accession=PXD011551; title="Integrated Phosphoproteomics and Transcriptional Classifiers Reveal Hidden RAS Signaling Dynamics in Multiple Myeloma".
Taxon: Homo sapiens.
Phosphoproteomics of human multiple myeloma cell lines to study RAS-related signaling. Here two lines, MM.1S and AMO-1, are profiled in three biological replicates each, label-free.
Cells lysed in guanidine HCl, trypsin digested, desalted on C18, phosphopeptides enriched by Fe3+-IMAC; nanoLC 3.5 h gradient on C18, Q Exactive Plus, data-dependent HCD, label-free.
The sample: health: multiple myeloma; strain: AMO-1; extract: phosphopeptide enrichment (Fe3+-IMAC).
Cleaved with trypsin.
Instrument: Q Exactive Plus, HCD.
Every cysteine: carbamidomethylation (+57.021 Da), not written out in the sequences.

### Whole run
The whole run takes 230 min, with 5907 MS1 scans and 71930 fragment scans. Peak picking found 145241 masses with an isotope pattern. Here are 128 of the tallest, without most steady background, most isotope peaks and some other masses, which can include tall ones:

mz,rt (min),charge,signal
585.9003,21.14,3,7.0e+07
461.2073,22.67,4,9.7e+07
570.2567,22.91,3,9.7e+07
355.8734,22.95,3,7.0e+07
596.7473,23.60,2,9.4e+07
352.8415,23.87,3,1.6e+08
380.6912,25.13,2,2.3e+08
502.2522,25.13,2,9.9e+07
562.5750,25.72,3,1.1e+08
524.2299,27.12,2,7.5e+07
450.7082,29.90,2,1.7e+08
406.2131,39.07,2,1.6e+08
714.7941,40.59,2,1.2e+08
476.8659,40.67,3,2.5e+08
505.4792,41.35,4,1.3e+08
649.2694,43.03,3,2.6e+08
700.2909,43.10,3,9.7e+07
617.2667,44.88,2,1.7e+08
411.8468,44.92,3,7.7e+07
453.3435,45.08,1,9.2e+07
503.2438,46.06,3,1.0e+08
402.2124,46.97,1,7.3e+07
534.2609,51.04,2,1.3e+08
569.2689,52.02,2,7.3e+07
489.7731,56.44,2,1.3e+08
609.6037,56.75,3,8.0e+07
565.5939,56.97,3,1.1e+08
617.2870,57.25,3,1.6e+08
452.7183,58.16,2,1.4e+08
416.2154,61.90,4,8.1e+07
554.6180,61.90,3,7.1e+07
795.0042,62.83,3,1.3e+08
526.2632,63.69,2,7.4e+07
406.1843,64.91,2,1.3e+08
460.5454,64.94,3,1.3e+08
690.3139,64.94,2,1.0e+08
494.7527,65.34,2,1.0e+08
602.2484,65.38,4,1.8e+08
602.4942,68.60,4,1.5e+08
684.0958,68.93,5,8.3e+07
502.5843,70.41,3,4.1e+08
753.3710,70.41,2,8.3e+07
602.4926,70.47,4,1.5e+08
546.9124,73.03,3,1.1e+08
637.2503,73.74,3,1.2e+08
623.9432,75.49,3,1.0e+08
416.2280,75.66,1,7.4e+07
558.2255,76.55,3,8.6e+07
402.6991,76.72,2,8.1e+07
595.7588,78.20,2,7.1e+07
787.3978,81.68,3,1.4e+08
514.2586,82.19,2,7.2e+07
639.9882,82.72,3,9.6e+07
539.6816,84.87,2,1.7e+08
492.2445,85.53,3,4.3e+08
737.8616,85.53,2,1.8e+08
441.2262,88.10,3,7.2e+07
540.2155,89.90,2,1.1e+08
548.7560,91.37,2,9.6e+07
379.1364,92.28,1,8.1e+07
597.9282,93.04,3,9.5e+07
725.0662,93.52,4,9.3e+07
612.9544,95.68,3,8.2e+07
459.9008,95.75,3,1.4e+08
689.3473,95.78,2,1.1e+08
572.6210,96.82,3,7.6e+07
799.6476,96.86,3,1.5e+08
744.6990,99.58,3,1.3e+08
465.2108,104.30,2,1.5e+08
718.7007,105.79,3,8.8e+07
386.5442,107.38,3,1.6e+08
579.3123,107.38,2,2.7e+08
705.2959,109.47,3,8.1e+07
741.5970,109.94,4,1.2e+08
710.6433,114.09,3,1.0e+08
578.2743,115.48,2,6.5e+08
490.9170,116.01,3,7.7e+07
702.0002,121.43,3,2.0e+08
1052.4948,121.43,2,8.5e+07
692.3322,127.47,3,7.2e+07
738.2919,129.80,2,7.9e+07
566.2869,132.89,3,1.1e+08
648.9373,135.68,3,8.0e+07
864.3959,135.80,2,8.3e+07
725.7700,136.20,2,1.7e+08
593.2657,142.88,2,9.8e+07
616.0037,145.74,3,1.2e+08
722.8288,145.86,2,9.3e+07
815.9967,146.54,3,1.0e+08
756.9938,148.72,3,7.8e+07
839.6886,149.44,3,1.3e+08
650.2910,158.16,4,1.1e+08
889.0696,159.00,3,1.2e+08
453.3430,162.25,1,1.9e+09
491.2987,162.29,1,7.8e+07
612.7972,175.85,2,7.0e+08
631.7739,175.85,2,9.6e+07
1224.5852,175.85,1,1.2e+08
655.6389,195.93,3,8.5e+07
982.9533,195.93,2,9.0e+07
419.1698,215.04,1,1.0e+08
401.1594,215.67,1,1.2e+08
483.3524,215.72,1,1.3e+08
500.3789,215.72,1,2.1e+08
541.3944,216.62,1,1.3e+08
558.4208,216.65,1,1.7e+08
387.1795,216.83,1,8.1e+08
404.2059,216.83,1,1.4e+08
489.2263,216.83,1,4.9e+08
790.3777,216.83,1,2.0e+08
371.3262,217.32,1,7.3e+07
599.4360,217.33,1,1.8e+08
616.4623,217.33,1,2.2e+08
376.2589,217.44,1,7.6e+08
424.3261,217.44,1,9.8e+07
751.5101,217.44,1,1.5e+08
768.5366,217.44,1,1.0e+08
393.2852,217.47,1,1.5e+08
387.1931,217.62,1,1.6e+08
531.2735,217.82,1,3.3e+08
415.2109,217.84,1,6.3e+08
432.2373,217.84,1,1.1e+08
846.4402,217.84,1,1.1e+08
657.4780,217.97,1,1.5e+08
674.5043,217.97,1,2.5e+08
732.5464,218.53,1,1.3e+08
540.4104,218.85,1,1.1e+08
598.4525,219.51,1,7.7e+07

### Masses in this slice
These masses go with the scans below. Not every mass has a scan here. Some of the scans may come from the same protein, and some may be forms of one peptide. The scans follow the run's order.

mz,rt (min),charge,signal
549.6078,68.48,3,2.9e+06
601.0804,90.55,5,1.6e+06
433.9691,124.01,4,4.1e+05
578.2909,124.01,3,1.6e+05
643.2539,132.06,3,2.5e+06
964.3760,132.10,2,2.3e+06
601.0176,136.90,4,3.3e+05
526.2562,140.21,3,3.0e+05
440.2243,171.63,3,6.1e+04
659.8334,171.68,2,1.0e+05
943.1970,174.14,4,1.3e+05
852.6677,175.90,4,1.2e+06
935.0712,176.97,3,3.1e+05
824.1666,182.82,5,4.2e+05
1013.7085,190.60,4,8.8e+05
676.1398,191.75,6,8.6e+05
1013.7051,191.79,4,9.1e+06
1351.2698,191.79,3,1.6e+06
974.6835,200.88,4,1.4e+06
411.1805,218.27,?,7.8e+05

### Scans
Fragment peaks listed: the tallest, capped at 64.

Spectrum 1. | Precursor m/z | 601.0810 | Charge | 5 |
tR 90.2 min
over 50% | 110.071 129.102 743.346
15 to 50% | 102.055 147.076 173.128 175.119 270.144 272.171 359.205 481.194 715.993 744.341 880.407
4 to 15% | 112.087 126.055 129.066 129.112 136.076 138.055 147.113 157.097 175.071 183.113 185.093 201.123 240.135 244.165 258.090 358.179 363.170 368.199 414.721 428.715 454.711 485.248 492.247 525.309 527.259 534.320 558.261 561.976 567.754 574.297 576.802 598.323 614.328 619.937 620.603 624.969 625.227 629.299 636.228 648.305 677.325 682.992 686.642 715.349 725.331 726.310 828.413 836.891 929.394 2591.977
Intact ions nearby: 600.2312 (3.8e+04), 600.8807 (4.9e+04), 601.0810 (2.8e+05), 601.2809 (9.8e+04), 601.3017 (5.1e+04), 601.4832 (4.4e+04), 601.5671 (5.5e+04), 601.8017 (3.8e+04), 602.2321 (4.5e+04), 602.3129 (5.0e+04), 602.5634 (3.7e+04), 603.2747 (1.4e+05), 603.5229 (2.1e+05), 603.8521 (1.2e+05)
Assignment: GGSRPSSNLSSLSNASERDQHHLGS[Phospho]PSR at M+1 - very likely, 90%
What each peak is:
743.346 → b8
110.071 → Imm-H
175.119 → y1
359.205 → y3
880.407 → y16-98^2
102.055 → Imm-E
598.323 → y6-98
619.937 → y16^3
726.310 → b8-17
686.642 → y18^3
629.299 → b7
836.891 → y15-98^2
358.179 → b4
929.394 → y16^2
485.248 → y5-98
428.715 → b9^2
715.349 → a8
129.112 → Imm-R
112.087 → Imm-R-17
725.331 → b8-18
363.170 → b8-18^2
368.199 → y7-98^2
558.261 → y10-98^2

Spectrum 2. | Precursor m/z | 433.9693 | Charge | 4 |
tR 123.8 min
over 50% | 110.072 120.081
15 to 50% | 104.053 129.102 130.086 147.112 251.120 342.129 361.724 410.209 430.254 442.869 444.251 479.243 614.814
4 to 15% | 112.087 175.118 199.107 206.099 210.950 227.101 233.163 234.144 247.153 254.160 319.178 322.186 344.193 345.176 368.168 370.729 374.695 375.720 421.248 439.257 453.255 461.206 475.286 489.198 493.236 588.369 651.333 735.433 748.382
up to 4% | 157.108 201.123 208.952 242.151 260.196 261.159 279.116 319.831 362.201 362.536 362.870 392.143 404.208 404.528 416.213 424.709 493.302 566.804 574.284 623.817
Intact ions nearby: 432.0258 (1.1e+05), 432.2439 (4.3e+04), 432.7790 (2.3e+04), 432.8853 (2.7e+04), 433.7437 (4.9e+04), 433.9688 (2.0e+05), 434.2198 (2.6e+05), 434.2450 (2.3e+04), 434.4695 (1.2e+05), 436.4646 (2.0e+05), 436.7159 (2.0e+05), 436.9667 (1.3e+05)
Assignment: RRPT[Phospho]SGLHPEDFIK - likely, 70% / RRPTS[Phospho]GLHPEDFIK - long shot, 25%
The doubt is over which residue is modified.
What each peak is under the best match:
110.072 → Imm-H
120.081 → Imm-F
129.102 → y1-18
130.086 → y1-17
342.129 → int(PED)
147.112 → y1
444.251 → b8-98^2
614.814 → b11-98^2
442.869 → b11^3
489.198 → int(PEDF)
227.101 → int(PE)
374.695 → y6^2
319.178 → b6-98^2
199.107 → int(PE-28)
493.236 → b8^2
247.153 → b4-98^2
368.168 → b6^2
375.720 → b7-98^2
651.333 → y5
233.163 → int(FI-28)
254.160 → int(RP)
748.382 → y6
112.087 → Imm-R-17
260.196 → y2
157.108 → b2^2
424.709 → b7^2
404.528 → b10^3
261.159 → int(FI)
392.143 → int(EDF)
493.302 → b4-98

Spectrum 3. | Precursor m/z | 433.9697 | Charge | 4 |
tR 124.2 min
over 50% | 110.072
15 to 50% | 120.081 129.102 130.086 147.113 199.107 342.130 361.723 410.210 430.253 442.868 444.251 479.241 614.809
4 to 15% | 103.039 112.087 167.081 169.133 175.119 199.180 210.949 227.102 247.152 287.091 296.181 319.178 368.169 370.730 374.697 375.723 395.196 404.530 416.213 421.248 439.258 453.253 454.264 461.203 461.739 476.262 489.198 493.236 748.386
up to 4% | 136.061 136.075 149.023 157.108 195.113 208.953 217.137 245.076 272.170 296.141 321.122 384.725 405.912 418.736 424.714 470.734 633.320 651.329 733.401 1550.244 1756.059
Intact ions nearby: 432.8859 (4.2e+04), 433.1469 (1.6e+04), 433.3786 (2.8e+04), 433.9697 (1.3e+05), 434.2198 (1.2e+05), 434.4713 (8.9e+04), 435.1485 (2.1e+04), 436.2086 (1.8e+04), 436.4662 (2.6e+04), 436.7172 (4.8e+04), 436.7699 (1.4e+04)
Assignment: RRPT[Phospho]SGLHPEDFIK - very likely, 95% / RRPTS[Phospho]GLHPEDFIK - long shot, 5%
The doubt is over which residue is modified.
What each peak is under the best match:
110.072 → Imm-H
129.102 → y1-18
342.130 → int(PED)
120.081 → Imm-F
130.086 → y1-17
147.113 → y1
444.251 → b8-98^2
614.809 → b11-98^2
199.107 → int(PE-28)
442.868 → b11^3
489.198 → int(PEDF)
374.697 → y6^2
227.102 → int(PE)
404.530 → b10^3
493.236 → b8^2
319.178 → b6-98^2
112.087 → Imm-R-17
247.152 → b4-98^2
368.169 → b6^2
375.723 → b7-98^2
748.386 → y6
296.181 → b2-17
424.714 → b7^2
651.329 → y5
245.076 → int(ED)
157.108 → b2^2
296.141 → b4^2
633.320 → y5-18

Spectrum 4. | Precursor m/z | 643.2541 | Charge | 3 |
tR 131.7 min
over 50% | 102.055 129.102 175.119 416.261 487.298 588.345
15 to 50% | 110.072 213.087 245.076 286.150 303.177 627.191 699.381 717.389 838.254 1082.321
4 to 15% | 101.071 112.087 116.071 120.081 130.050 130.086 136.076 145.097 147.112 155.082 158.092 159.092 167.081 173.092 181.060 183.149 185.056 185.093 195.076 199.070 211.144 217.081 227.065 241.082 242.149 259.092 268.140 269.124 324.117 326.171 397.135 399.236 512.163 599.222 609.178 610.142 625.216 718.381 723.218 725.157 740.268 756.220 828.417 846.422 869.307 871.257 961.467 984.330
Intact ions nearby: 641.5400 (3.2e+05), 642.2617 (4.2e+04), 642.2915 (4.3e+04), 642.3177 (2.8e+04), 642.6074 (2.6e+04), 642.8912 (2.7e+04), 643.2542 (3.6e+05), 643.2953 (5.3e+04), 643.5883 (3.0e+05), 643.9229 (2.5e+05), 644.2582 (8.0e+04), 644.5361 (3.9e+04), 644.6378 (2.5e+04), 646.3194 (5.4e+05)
Assignment: LPDS[Phospho]DDDEDEETAIQR - near certain, 99%
What each peak is:
588.345 → y5
102.055 → Imm-E
175.119 → y1
416.261 → y3
487.298 → y4
303.177 → y2
717.389 → y6
838.254 → b7
245.076 → int(DE)
286.150 → y2-17
213.087 → int(PD)
1082.321 → b9
699.381 → y6-18
241.082 → int(EE-18)
828.417 → y7-18
217.081 → int(DE-28)
740.268 → b7-98
227.065 → int(DE-18)
723.218 → b6
259.092 → int(EE)
869.307 → b8-98
145.097 → int(TA-28)
610.142 → int(PDS[Phospho]DD)
101.071 → Imm-Q
399.236 → y3-17
173.092 → int(TA)
112.087 → Imm-R-17
242.149 → int(IQ)
185.093 → int(PD-28)
326.171 → b3
211.144 → b2
158.092 → y1-17
155.082 → int(TA-18)
961.467 → y8
183.149 → a2

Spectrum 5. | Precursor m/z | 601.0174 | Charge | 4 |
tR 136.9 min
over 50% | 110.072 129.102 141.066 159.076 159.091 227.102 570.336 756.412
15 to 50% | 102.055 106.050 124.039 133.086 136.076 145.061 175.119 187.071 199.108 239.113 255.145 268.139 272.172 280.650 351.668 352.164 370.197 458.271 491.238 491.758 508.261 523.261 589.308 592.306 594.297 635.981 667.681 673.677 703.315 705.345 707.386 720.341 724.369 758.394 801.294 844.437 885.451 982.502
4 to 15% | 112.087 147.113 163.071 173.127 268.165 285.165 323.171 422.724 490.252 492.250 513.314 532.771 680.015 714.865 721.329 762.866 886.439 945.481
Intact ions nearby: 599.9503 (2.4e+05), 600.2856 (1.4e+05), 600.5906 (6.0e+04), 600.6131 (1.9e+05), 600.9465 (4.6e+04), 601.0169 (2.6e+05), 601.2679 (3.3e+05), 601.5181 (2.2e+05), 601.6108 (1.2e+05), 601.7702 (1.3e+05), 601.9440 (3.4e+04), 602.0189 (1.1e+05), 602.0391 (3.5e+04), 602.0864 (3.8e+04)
Assignment: GELSRS[Phospho]PS[Phospho]PFTHTHLAQGYR - toss-up, 55% / GELS[Phospho]RSPS[Phospho]PFTHTHLAQGYR - long shot, 15% / GELS[Phospho]RS[Phospho]PSPFTHTHLAQGYR - long shot, 5% / GELSRSPS[Phospho]PFT[Phospho]HTHLAQGYR - long shot, 5% / other - long shot, 20%
The doubt is over which residue is modified.
What each peak is under the best match:
159.076 → a2
110.072 → Imm-H
187.071 → b2
594.297 → y5
175.119 → y1
102.055 → Imm-E
844.437 → y7
707.386 → y6
523.261 → y4
592.306 → y10^2
136.076 → Imm-Y
112.087 → Imm-R-17
422.724 → y7^2
532.771 → y9-18^2
945.481 → y8

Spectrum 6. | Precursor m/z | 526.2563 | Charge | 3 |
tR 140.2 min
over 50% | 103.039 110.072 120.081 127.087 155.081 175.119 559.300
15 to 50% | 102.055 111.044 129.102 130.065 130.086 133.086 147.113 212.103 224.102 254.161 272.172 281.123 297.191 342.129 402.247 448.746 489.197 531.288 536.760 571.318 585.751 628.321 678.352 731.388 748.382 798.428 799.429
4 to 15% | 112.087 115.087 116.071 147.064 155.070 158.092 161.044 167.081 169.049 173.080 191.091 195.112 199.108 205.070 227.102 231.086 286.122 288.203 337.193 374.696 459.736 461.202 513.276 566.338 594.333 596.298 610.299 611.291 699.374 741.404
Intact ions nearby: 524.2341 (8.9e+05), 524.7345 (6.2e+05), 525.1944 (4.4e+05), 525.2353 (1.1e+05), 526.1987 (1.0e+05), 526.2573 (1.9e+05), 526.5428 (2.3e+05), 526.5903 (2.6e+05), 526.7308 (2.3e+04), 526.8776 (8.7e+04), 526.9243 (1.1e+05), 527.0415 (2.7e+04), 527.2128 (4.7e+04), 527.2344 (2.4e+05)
Compared with scan 3, this peptide measures about 156.10 Da lighter. Shared peaks include that scan's y1, y6 and y6^2.
Assignment: RPT[Phospho]SGLHPEDFIK - toss-up, 50% / RPTS[Phospho]GLHPEDFIK - toss-up, 50%
The doubt is over which residue is modified.
What each peak is under the best match:
110.072 → Imm-H
120.081 → Imm-F
129.102 → y1-18
342.129 → int(PED)
130.086 → y1-17
254.161 → b2
102.055 → Imm-E
147.113 → y1
536.760 → b10-98^2
748.382 → y6
585.751 → b10^2
489.197 → int(PEDF)
731.388 → b7-98
594.333 → b6-98
610.299 → b11-98^2
374.696 → y6^2
112.087 → Imm-R-17

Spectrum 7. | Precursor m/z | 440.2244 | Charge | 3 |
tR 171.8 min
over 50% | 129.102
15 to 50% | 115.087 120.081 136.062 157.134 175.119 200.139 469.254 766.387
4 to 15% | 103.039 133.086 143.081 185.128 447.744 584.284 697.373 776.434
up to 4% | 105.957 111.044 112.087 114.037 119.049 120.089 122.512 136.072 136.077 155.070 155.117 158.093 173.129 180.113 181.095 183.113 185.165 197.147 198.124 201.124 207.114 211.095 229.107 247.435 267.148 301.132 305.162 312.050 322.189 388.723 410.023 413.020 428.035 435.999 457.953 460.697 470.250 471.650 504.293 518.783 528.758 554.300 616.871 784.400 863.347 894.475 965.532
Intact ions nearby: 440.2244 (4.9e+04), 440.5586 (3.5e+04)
Assignment: LAAAKS[Phospho]LDFFR - near certain, 99%
What each peak is:
766.387 → y6-98
120.081 → Imm-F
157.134 → a2
175.119 → y1
469.254 → y3
200.139 → int(AK)
115.087 → int(AA-28)
185.128 → b2
584.284 → y4
697.373 → y5
447.744 → y7-98^2
143.081 → int(AA)
894.475 → y7-98
322.189 → y2
554.300 → y10-98^2
305.162 → y2-17
158.093 → y1-17
112.087 → Imm-R-17
965.532 → y8-98
518.783 → y9-98^2

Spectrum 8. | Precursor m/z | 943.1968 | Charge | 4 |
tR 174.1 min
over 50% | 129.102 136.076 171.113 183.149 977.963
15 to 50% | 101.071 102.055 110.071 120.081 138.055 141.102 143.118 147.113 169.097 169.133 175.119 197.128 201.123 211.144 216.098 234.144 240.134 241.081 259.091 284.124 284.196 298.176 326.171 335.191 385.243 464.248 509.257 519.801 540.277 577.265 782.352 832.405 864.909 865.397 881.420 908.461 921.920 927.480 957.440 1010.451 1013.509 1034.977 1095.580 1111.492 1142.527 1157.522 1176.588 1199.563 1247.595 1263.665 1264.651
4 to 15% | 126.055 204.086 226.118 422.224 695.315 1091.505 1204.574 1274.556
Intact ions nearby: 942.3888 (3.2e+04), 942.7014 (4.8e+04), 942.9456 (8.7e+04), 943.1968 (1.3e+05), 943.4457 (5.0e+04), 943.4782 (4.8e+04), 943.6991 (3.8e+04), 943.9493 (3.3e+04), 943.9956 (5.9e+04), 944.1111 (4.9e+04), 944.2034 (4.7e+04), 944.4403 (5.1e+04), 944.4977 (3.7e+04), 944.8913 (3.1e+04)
Assignment: AVLTSQKS[Phospho]SEYPISQNPEGLSADKFEVSADSSTSK at M+2 - toss-up, 50% / AVLTS[Phospho]QKSSEYPISQNPEGLSADKFEVSADSSTSK at M+2 - long shot, 25% / AVLTSQKSS[Phospho]EYPISQNPEGLSADKFEVSADSSTSK at M+2 - long shot, 20%
The doubt is over which residue is modified.
What each peak is under the best match:
136.076 → Imm-Y
977.963 → y19^2
129.102 → y1-18
183.149 → int(PI-28)
171.113 → b2
782.352 → y8
143.118 → a2
509.257 → y5
1142.527 → y22^2
216.098 → int(SQ)
102.055 → Imm-E
211.144 → int(PI)
881.420 → y9
1176.588 → b11-98
1247.595 → y24^2
1157.522 → y11
1111.492 → b10
147.113 → y1
234.144 → y2
1010.451 → y10
864.909 → y17^2
540.277 → int(PISQN)
284.196 → b3
120.081 → Imm-F
201.123 → int(IS)
1034.977 → y20^2
284.124 → int(PEG)
385.243 → b4
298.176 → int(PIS)
1013.509 → b10-98
101.071 → Imm-Q
335.191 → y3
695.315 → y7
1274.556 → b11
422.224 → y4

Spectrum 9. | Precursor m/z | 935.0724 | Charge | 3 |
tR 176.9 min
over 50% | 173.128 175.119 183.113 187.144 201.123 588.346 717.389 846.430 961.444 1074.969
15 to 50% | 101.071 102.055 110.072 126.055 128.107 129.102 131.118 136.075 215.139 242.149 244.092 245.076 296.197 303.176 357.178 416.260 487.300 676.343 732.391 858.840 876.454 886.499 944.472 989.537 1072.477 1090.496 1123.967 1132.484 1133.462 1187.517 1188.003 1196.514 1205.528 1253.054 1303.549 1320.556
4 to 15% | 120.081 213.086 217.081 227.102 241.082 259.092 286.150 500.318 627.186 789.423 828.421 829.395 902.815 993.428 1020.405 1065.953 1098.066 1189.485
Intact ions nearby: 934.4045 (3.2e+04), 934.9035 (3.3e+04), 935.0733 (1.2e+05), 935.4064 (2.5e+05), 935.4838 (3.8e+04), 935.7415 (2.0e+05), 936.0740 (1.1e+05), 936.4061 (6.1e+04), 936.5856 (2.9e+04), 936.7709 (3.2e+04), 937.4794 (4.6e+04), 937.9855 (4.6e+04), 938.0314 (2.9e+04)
Relative to scan 4, the neutral mass is about 875.45 Da heavier. Recurring here: scan 4's y1, y2, y3, y4, y5 and y6.
Assignment: VTLQDYRLPDS[Phospho]DDDEDEETAIQR - near certain, 99%
What each peak is:
173.128 → a2
201.123 → b2
588.346 → y5
183.113 → b2-18
1074.969 → y18-98^2
846.430 → y7
175.119 → y1
717.389 → y6
187.144 → int(TL-28)
961.444 → y8
303.176 → y2
296.197 → b3-18
487.300 → y4
1132.484 → y19-98^2
1090.496 → y9
242.149 → int(LQ)
416.260 → y3
1253.054 → y21-98^2
876.454 → b7
102.055 → Imm-E
1205.528 → y10
101.071 → Imm-Q
989.537 → b8
245.076 → int(DE)
1196.514 → y20-98^2
215.139 → int(TL)
1123.967 → y18^2
244.092 → int(QD)
1072.477 → y9-18
1187.517 → y10-18
858.840 → y15-98^2
136.075 → Imm-Y
1320.556 → y11
357.178 → int(LQD)
829.395 → y7-17
241.082 → int(EE-18)
828.421 → y7-18
993.428 → y17-98^2
286.150 → y2-17
259.092 → int(EE)
213.086 → int(PD)
217.081 → int(DE-28)

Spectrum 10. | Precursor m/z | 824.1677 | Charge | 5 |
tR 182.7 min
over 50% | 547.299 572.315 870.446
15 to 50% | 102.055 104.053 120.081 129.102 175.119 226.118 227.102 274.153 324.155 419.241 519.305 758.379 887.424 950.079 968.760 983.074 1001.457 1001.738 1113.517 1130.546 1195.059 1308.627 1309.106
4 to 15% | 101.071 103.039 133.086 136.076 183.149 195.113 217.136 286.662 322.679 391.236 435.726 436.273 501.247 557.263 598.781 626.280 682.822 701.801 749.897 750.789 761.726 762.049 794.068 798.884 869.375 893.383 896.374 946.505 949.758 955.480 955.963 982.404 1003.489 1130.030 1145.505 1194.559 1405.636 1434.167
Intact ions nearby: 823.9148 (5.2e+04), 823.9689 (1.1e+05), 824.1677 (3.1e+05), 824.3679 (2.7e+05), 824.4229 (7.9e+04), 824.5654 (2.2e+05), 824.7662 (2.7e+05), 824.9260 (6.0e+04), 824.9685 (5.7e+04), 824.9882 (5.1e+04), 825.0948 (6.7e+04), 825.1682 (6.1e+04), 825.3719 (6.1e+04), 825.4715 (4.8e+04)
Assignment: RYVEPPEMIGPMLPEQFS[Phospho]DEVEPAT[Phospho]PEEGEPATQR at M+1 - toss-up, 55% / RY[Phospho]VEPPEMIGPMLPEQFSDEVEPAT[Phospho]PEEGEPATQR at M+1 - long shot, 5% / other - toss-up, 40%
The doubt is over which residue is modified.
What each peak is under the best match:
572.315 → y5
1113.517 → y10
324.155 → int(EPP)
758.379 → y7
175.119 → y1
104.053 → Imm-M
102.055 → Imm-E
120.081 → Imm-F
419.241 → b3
887.424 → y8
286.662 → y5^2
557.263 → y10^2
598.781 → y11-98^2
101.071 → Imm-Q
136.076 → Imm-Y
682.822 → y13-98^2

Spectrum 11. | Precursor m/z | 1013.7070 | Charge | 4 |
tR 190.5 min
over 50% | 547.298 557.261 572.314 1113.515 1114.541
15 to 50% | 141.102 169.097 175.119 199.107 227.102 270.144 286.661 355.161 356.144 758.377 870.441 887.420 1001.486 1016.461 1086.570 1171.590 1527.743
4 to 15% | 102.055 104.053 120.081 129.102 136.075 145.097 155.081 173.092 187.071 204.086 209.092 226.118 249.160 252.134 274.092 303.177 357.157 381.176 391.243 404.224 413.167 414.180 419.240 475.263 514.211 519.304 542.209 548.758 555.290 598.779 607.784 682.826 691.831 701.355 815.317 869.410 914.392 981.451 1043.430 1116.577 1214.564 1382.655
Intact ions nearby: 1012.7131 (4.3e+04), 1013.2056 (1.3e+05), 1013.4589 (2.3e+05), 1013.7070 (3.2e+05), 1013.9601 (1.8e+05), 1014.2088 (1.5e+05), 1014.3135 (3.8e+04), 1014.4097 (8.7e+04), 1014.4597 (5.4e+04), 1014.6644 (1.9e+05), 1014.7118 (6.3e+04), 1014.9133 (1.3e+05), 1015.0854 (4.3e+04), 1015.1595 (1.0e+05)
Assignment: RYVEPPEM[Oxidation]IGPMLPEQFS[Phospho]DEVEPATPEEGEPATQR - toss-up, 45% / RYVEPPEMIGPM[Oxidation]LPEQFS[Phospho]DEVEPATPEEGEPATQR - long shot, 35% / RY[Phospho]VEPPEM[Oxidation]IGPMLPEQFSDEVEPATPEEGEPATQR - long shot, 5%
The doubt is over which residue is modified.
What each peak is under the best match:
572.314 → y5
1113.515 → y10
557.261 → y10^2
227.102 → int(EP)
758.377 → y7
887.420 → y8
169.097 → int(PA)
199.107 → int(TP)
270.144 → int(PAT)
356.144 → int(PEE)
1016.461 → y9
175.119 → y1
286.661 → y5^2
141.102 → int(PA-28)
355.161 → int(PEQ)
1382.655 → y13
136.075 → Imm-Y
542.209 → int(PEEGE)
607.784 → y11^2
419.240 → b3
252.134 → int(PAT-18)
173.092 → int(AT)
155.081 → int(GP)
404.224 → y3
682.826 → y13-18^2
120.081 → Imm-F
701.355 → y6
691.831 → y13^2
104.053 → Imm-M
102.055 → Imm-E
413.167 → int(PEEG)
1214.564 → y11
598.779 → y11-18^2
475.263 → y4
555.290 → y5-17
209.092 → int(EP-18)
145.097 → int(AT-28)
391.243 → a3
187.071 → int(EG)
303.177 → y2
869.410 → y8-18

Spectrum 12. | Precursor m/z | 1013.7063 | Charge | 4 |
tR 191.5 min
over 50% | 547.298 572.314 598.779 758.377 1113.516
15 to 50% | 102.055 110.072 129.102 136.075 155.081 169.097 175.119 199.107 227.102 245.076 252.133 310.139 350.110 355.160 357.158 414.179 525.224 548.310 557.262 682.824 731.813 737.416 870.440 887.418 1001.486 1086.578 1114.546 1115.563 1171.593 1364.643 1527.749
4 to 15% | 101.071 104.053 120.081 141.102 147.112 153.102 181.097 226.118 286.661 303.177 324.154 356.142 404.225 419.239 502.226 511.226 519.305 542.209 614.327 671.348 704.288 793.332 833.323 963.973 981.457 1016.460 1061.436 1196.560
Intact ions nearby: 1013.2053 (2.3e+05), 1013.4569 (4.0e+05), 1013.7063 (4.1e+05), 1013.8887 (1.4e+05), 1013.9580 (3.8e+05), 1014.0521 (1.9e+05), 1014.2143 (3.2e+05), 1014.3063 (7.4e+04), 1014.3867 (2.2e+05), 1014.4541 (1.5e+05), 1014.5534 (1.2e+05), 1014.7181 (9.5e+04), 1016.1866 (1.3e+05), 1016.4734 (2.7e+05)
Assignment: RYVEPPEMIGPM[Oxidation]LPEQFSDEVEPAT[Phospho]PEEGEPATQR - likely, 75% / RYVEPPEM[Oxidation]IGPMLPEQFSDEVEPAT[Phospho]PEEGEPATQR - long shot, 15%
The doubt is over which residue is modified.
What each peak is under the best match:
572.314 → y5
1113.516 → y10
758.377 → y7
598.779 → y11-98^2
350.110 → int(PAT[Phospho])
887.418 → y8
731.813 → y13^2
355.160 → int(PEQ)
557.262 → y10^2
682.824 → y13-98^2
1115.563 → b9
175.119 → y1
102.055 → Imm-E
136.075 → Imm-Y
1364.643 → y13-98
286.661 → y5^2
104.053 → Imm-M
356.142 → int(PEE)
419.239 → b3
404.225 → y3
120.081 → Imm-F
1196.560 → y11-98
1016.460 → y9
502.226 → int(PEQF)
704.288 → int(PEQFSD)
303.177 → y2
101.071 → Imm-Q
542.209 → int(PEEGE)
324.154 → int(EPP)

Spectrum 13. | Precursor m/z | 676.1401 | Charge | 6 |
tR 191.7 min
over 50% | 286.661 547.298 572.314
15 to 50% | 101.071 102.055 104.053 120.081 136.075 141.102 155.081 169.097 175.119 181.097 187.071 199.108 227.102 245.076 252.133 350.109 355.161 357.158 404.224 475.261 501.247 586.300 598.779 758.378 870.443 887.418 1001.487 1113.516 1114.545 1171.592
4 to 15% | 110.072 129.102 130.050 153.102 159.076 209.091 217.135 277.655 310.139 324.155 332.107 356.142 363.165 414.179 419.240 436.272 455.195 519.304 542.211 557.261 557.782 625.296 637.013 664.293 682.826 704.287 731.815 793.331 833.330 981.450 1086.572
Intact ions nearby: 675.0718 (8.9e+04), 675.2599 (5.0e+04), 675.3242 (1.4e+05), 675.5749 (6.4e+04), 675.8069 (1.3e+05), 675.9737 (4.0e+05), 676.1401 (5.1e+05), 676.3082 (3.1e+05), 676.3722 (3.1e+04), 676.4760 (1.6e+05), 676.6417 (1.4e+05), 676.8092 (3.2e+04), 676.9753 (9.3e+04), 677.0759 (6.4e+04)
Assignment: RYVEPPEM[Oxidation]IGPMLPEQFSDEVEPAT[Phospho]PEEGEPATQR - toss-up, 50% / RYVEPPEMIGPM[Oxidation]LPEQFSDEVEPAT[Phospho]PEEGEPATQR - toss-up, 40%
The doubt is over which residue is modified.
What each peak is under the best match:
572.314 → y5
286.661 → y5^2
102.055 → Imm-E
120.081 → Imm-F
355.161 → int(PEQ)
475.261 → y4
350.109 → int(PAT[Phospho])
758.378 → y7
136.075 → Imm-Y
101.071 → Imm-Q
404.224 → y3
598.779 → y11-98^2
1113.516 → y10
175.119 → y1
104.053 → Imm-M
887.418 → y8
419.240 → b3
324.155 → int(EPP)
704.287 → int(PEQFSD)
356.142 → int(PEE)
731.815 → y13^2
682.826 → y13-98^2
542.211 → int(PEEGE)
557.261 → y10^2
363.165 → int(QFS)
332.107 → int(SDE)
277.655 → y5-18^2

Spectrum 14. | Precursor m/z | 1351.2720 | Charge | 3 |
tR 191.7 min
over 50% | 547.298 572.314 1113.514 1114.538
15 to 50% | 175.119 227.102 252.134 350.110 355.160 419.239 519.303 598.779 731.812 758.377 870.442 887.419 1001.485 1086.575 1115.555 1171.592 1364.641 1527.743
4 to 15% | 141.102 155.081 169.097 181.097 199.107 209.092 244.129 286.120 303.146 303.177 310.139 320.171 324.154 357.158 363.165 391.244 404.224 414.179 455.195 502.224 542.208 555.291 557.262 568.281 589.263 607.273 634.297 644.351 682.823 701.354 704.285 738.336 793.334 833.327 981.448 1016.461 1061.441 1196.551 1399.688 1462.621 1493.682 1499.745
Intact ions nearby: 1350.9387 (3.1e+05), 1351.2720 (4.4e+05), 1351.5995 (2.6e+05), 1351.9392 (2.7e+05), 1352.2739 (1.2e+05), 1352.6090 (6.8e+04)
Assignment: RYVEPPEMIGPM[Oxidation]LPEQFSDEVEPAT[Phospho]PEEGEPATQR - very likely, 85% / other - long shot, 15%
What each peak is:
572.314 → y5
1113.514 → y10
758.377 → y7
1364.641 → y13-98
355.160 → int(PEQ)
598.779 → y11-98^2
731.812 → y13^2
1115.555 → b9
887.419 → y8
350.110 → int(PAT[Phospho])
227.102 → int(EP)
175.119 → y1
419.239 → b3
1196.551 → y11-98
682.823 → y13-98^2
404.224 → y3
155.081 → int(GP)
391.244 → a3
1462.621 → y13
557.262 → y10^2
303.177 → y2
169.097 → int(PA)
704.285 → int(PEQFSD)
199.107 → int(EP-28)
363.165 → int(QFS)
701.354 → y6
303.146 → b2-17
1016.461 → y9
555.291 → y5-17
209.092 → int(EP-18)
455.195 → int(PPEM)
320.171 → b2
542.208 → int(PEEGE)
141.102 → int(PA-28)
1493.682 → y14-98
634.297 → y12-98^2
589.263 → int(PEQFS)
324.154 → int(EPP)
568.281 → int(PPEMI)

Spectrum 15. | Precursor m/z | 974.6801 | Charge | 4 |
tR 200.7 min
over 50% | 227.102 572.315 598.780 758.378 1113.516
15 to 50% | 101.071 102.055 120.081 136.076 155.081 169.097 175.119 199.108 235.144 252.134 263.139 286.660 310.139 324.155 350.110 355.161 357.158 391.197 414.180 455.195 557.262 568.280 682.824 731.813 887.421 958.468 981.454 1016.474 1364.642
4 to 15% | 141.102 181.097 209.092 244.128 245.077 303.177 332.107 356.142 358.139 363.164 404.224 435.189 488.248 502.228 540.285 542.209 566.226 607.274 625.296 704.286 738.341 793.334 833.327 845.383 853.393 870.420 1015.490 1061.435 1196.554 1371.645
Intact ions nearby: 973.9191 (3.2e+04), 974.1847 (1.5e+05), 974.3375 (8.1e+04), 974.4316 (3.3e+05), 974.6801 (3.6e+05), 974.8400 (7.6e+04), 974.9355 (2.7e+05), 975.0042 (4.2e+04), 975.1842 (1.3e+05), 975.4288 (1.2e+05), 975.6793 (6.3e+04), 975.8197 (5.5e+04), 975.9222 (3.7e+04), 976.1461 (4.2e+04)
Assignment: YVEPPEMIGPM[Oxidation]LPEQFSDEVEPAT[Phospho]PEEGEPATQR - toss-up, 45% / YVEPPEM[Oxidation]IGPMLPEQFSDEVEPAT[Phospho]PEEGEPATQR - toss-up, 40%
The doubt is over which residue is modified.
What each peak is under the best match:
572.315 → y5
598.780 → y11-98^2
758.378 → y7
227.102 → int(EP)
731.813 → y13^2
355.161 → int(PEQ)
887.421 → y8
350.110 → int(PAT[Phospho])
557.262 → y10^2
101.071 → Imm-Q
568.280 → b5-18
199.108 → int(EP-28)
235.144 → a2
682.824 → y13-98^2
136.076 → Imm-Y
1364.642 → y13-98
175.119 → y1
324.155 → int(EPP)
155.081 → int(GP)
263.139 → b2
455.195 → int(PPEM)
120.081 → Imm-F
1016.474 → b9
169.097 → int(PA)
286.660 → y5^2
102.055 → Imm-E
356.142 → int(PEE)
704.286 → int(PEQFSD)
141.102 → int(PA-28)
404.224 → y3
245.077 → int(DE)
1196.554 → y11-98
332.107 → int(SDE)
625.296 → int(PPEMIG)
502.228 → int(PEQF)
363.164 → int(QFS)
542.209 → int(PEEGE)
209.092 → int(EP-18)
303.177 → y2

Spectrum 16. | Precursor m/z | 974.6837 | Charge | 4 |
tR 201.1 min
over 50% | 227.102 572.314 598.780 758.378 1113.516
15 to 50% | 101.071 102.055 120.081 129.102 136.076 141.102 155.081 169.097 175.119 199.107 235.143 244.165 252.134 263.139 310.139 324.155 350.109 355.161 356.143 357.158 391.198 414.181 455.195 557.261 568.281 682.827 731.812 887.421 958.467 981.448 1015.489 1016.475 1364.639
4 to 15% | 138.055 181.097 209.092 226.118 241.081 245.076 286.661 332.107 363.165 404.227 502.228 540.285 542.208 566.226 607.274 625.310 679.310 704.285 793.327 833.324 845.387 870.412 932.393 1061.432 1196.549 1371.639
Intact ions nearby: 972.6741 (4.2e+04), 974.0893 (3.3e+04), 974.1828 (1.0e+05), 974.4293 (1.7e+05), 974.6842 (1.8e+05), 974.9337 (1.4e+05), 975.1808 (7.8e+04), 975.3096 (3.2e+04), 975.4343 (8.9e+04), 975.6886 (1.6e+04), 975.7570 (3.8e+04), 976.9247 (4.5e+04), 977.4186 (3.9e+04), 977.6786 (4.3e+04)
Assignment: YVEPPEMIGPM[Oxidation]LPEQFSDEVEPAT[Phospho]PEEGEPATQR - toss-up, 45% / YVEPPEM[Oxidation]IGPMLPEQFSDEVEPAT[Phospho]PEEGEPATQR - toss-up, 45%
The doubt is over which residue is modified.
What each peak is under the best match:
572.314 → y5
227.102 → int(EP)
598.780 → y11-98^2
758.378 → y7
557.261 → y10^2
136.076 → Imm-Y
350.109 → int(PAT[Phospho])
355.161 → int(PEQ)
887.421 → y8
731.812 → y13^2
101.071 → Imm-Q
235.143 → a2
568.281 → b5-18
175.119 → y1
455.195 → int(PPEM)
199.107 → int(EP-28)
1364.639 → y13-98
682.827 → y13-98^2
324.155 → int(EPP)
120.081 → Imm-F
155.081 → int(GP)
1016.475 → b9
102.055 → Imm-E
263.139 → b2
141.102 → int(PA-28)
169.097 → int(PA)
356.143 → int(PEE)
245.076 → int(DE)
286.661 → y5^2
404.227 → y3
1196.549 → y11-98
363.165 → int(QFS)
209.092 → int(EP-18)
704.285 → int(PEQFSD)
332.107 → int(SDE)
502.228 → int(PEQF)
542.208 → int(PEEGE)

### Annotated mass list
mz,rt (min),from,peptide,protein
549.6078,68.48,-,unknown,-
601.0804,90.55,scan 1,GGSRPSSNLSSLSNASERDQHHLGS[Phospho]PSR at M+1,BRD9
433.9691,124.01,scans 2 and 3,RRPT[Phospho]SGLHPEDFIK (site uncertain),BRCA1
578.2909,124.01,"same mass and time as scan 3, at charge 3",RRPT[Phospho]SGLHPEDFIK (site uncertain),BRCA1
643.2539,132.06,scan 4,LPDS[Phospho]DDDEDEETAIQR,ZFYVE19
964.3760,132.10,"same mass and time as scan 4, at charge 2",LPDS[Phospho]DDDEDEETAIQR,ZFYVE19
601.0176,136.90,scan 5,GELSRS[Phospho]PS[Phospho]PFTHTHLAQGYR (uncertain),"BRCA1, if the peptide is right"
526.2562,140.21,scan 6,RPT[Phospho]SGLHPEDFIK (site uncertain),BRCA1
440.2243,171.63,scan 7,LAAAKS[Phospho]LDFFR,DENND1B
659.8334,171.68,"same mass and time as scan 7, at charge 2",LAAAKS[Phospho]LDFFR,DENND1B
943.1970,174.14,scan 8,AVLTSQKS[Phospho]SEYPISQNPEGLSADKFEVSADSSTSK at M+2 (site uncertain),BRCA1
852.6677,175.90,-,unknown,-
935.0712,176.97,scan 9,VTLQDYRLPDS[Phospho]DDDEDEETAIQR,ZFYVE19
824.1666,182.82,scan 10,RYVEPPEMIGPMLPEQFS[Phospho]DEVEPAT[Phospho]PEEGEPATQR at M+1 (uncertain),"GAGE10, if the peptide is right"
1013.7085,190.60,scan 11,RYVEPPEM[Oxidation]IGPMLPEQFS[Phospho]DEVEPATPEEGEPATQR (site uncertain),GAGE10
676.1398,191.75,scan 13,RYVEPPEM[Oxidation]IGPMLPEQFSDEVEPAT[Phospho]PEEGEPATQR (site uncertain),GAGE10
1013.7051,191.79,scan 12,RYVEPPEMIGPM[Oxidation]LPEQFSDEVEPAT[Phospho]PEEGEPATQR (site uncertain),GAGE10
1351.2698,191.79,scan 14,RYVEPPEMIGPM[Oxidation]LPEQFSDEVEPAT[Phospho]PEEGEPATQR,GAGE10
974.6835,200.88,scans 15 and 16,YVEPPEMIGPM[Oxidation]LPEQFSDEVEPAT[Phospho]PEEGEPATQR (site uncertain),GAGE10
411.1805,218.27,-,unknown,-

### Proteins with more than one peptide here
- Scans 2, 3, 6 and 8: 3 peptides of Breast cancer type 1 susceptibility protein (BRCA1, P38398). These scans cover residues 506-519 and 1453-1487 of its 1863 residues. Scan 5 may belong here too.
- Scans 4 and 9: 2 peptides of Abscission/NoCut checkpoint regulator (ZFYVE19, Q96K21). These scans cover residues 344-366 of its 471 residues.
- Scans 11, 12, 13, 14, 15 and 16: 2 peptides of G antigen 10 (GAGE10, A6NGK3). These scans cover residues 15-49 of its 116 residues. Scan 10 may belong here too.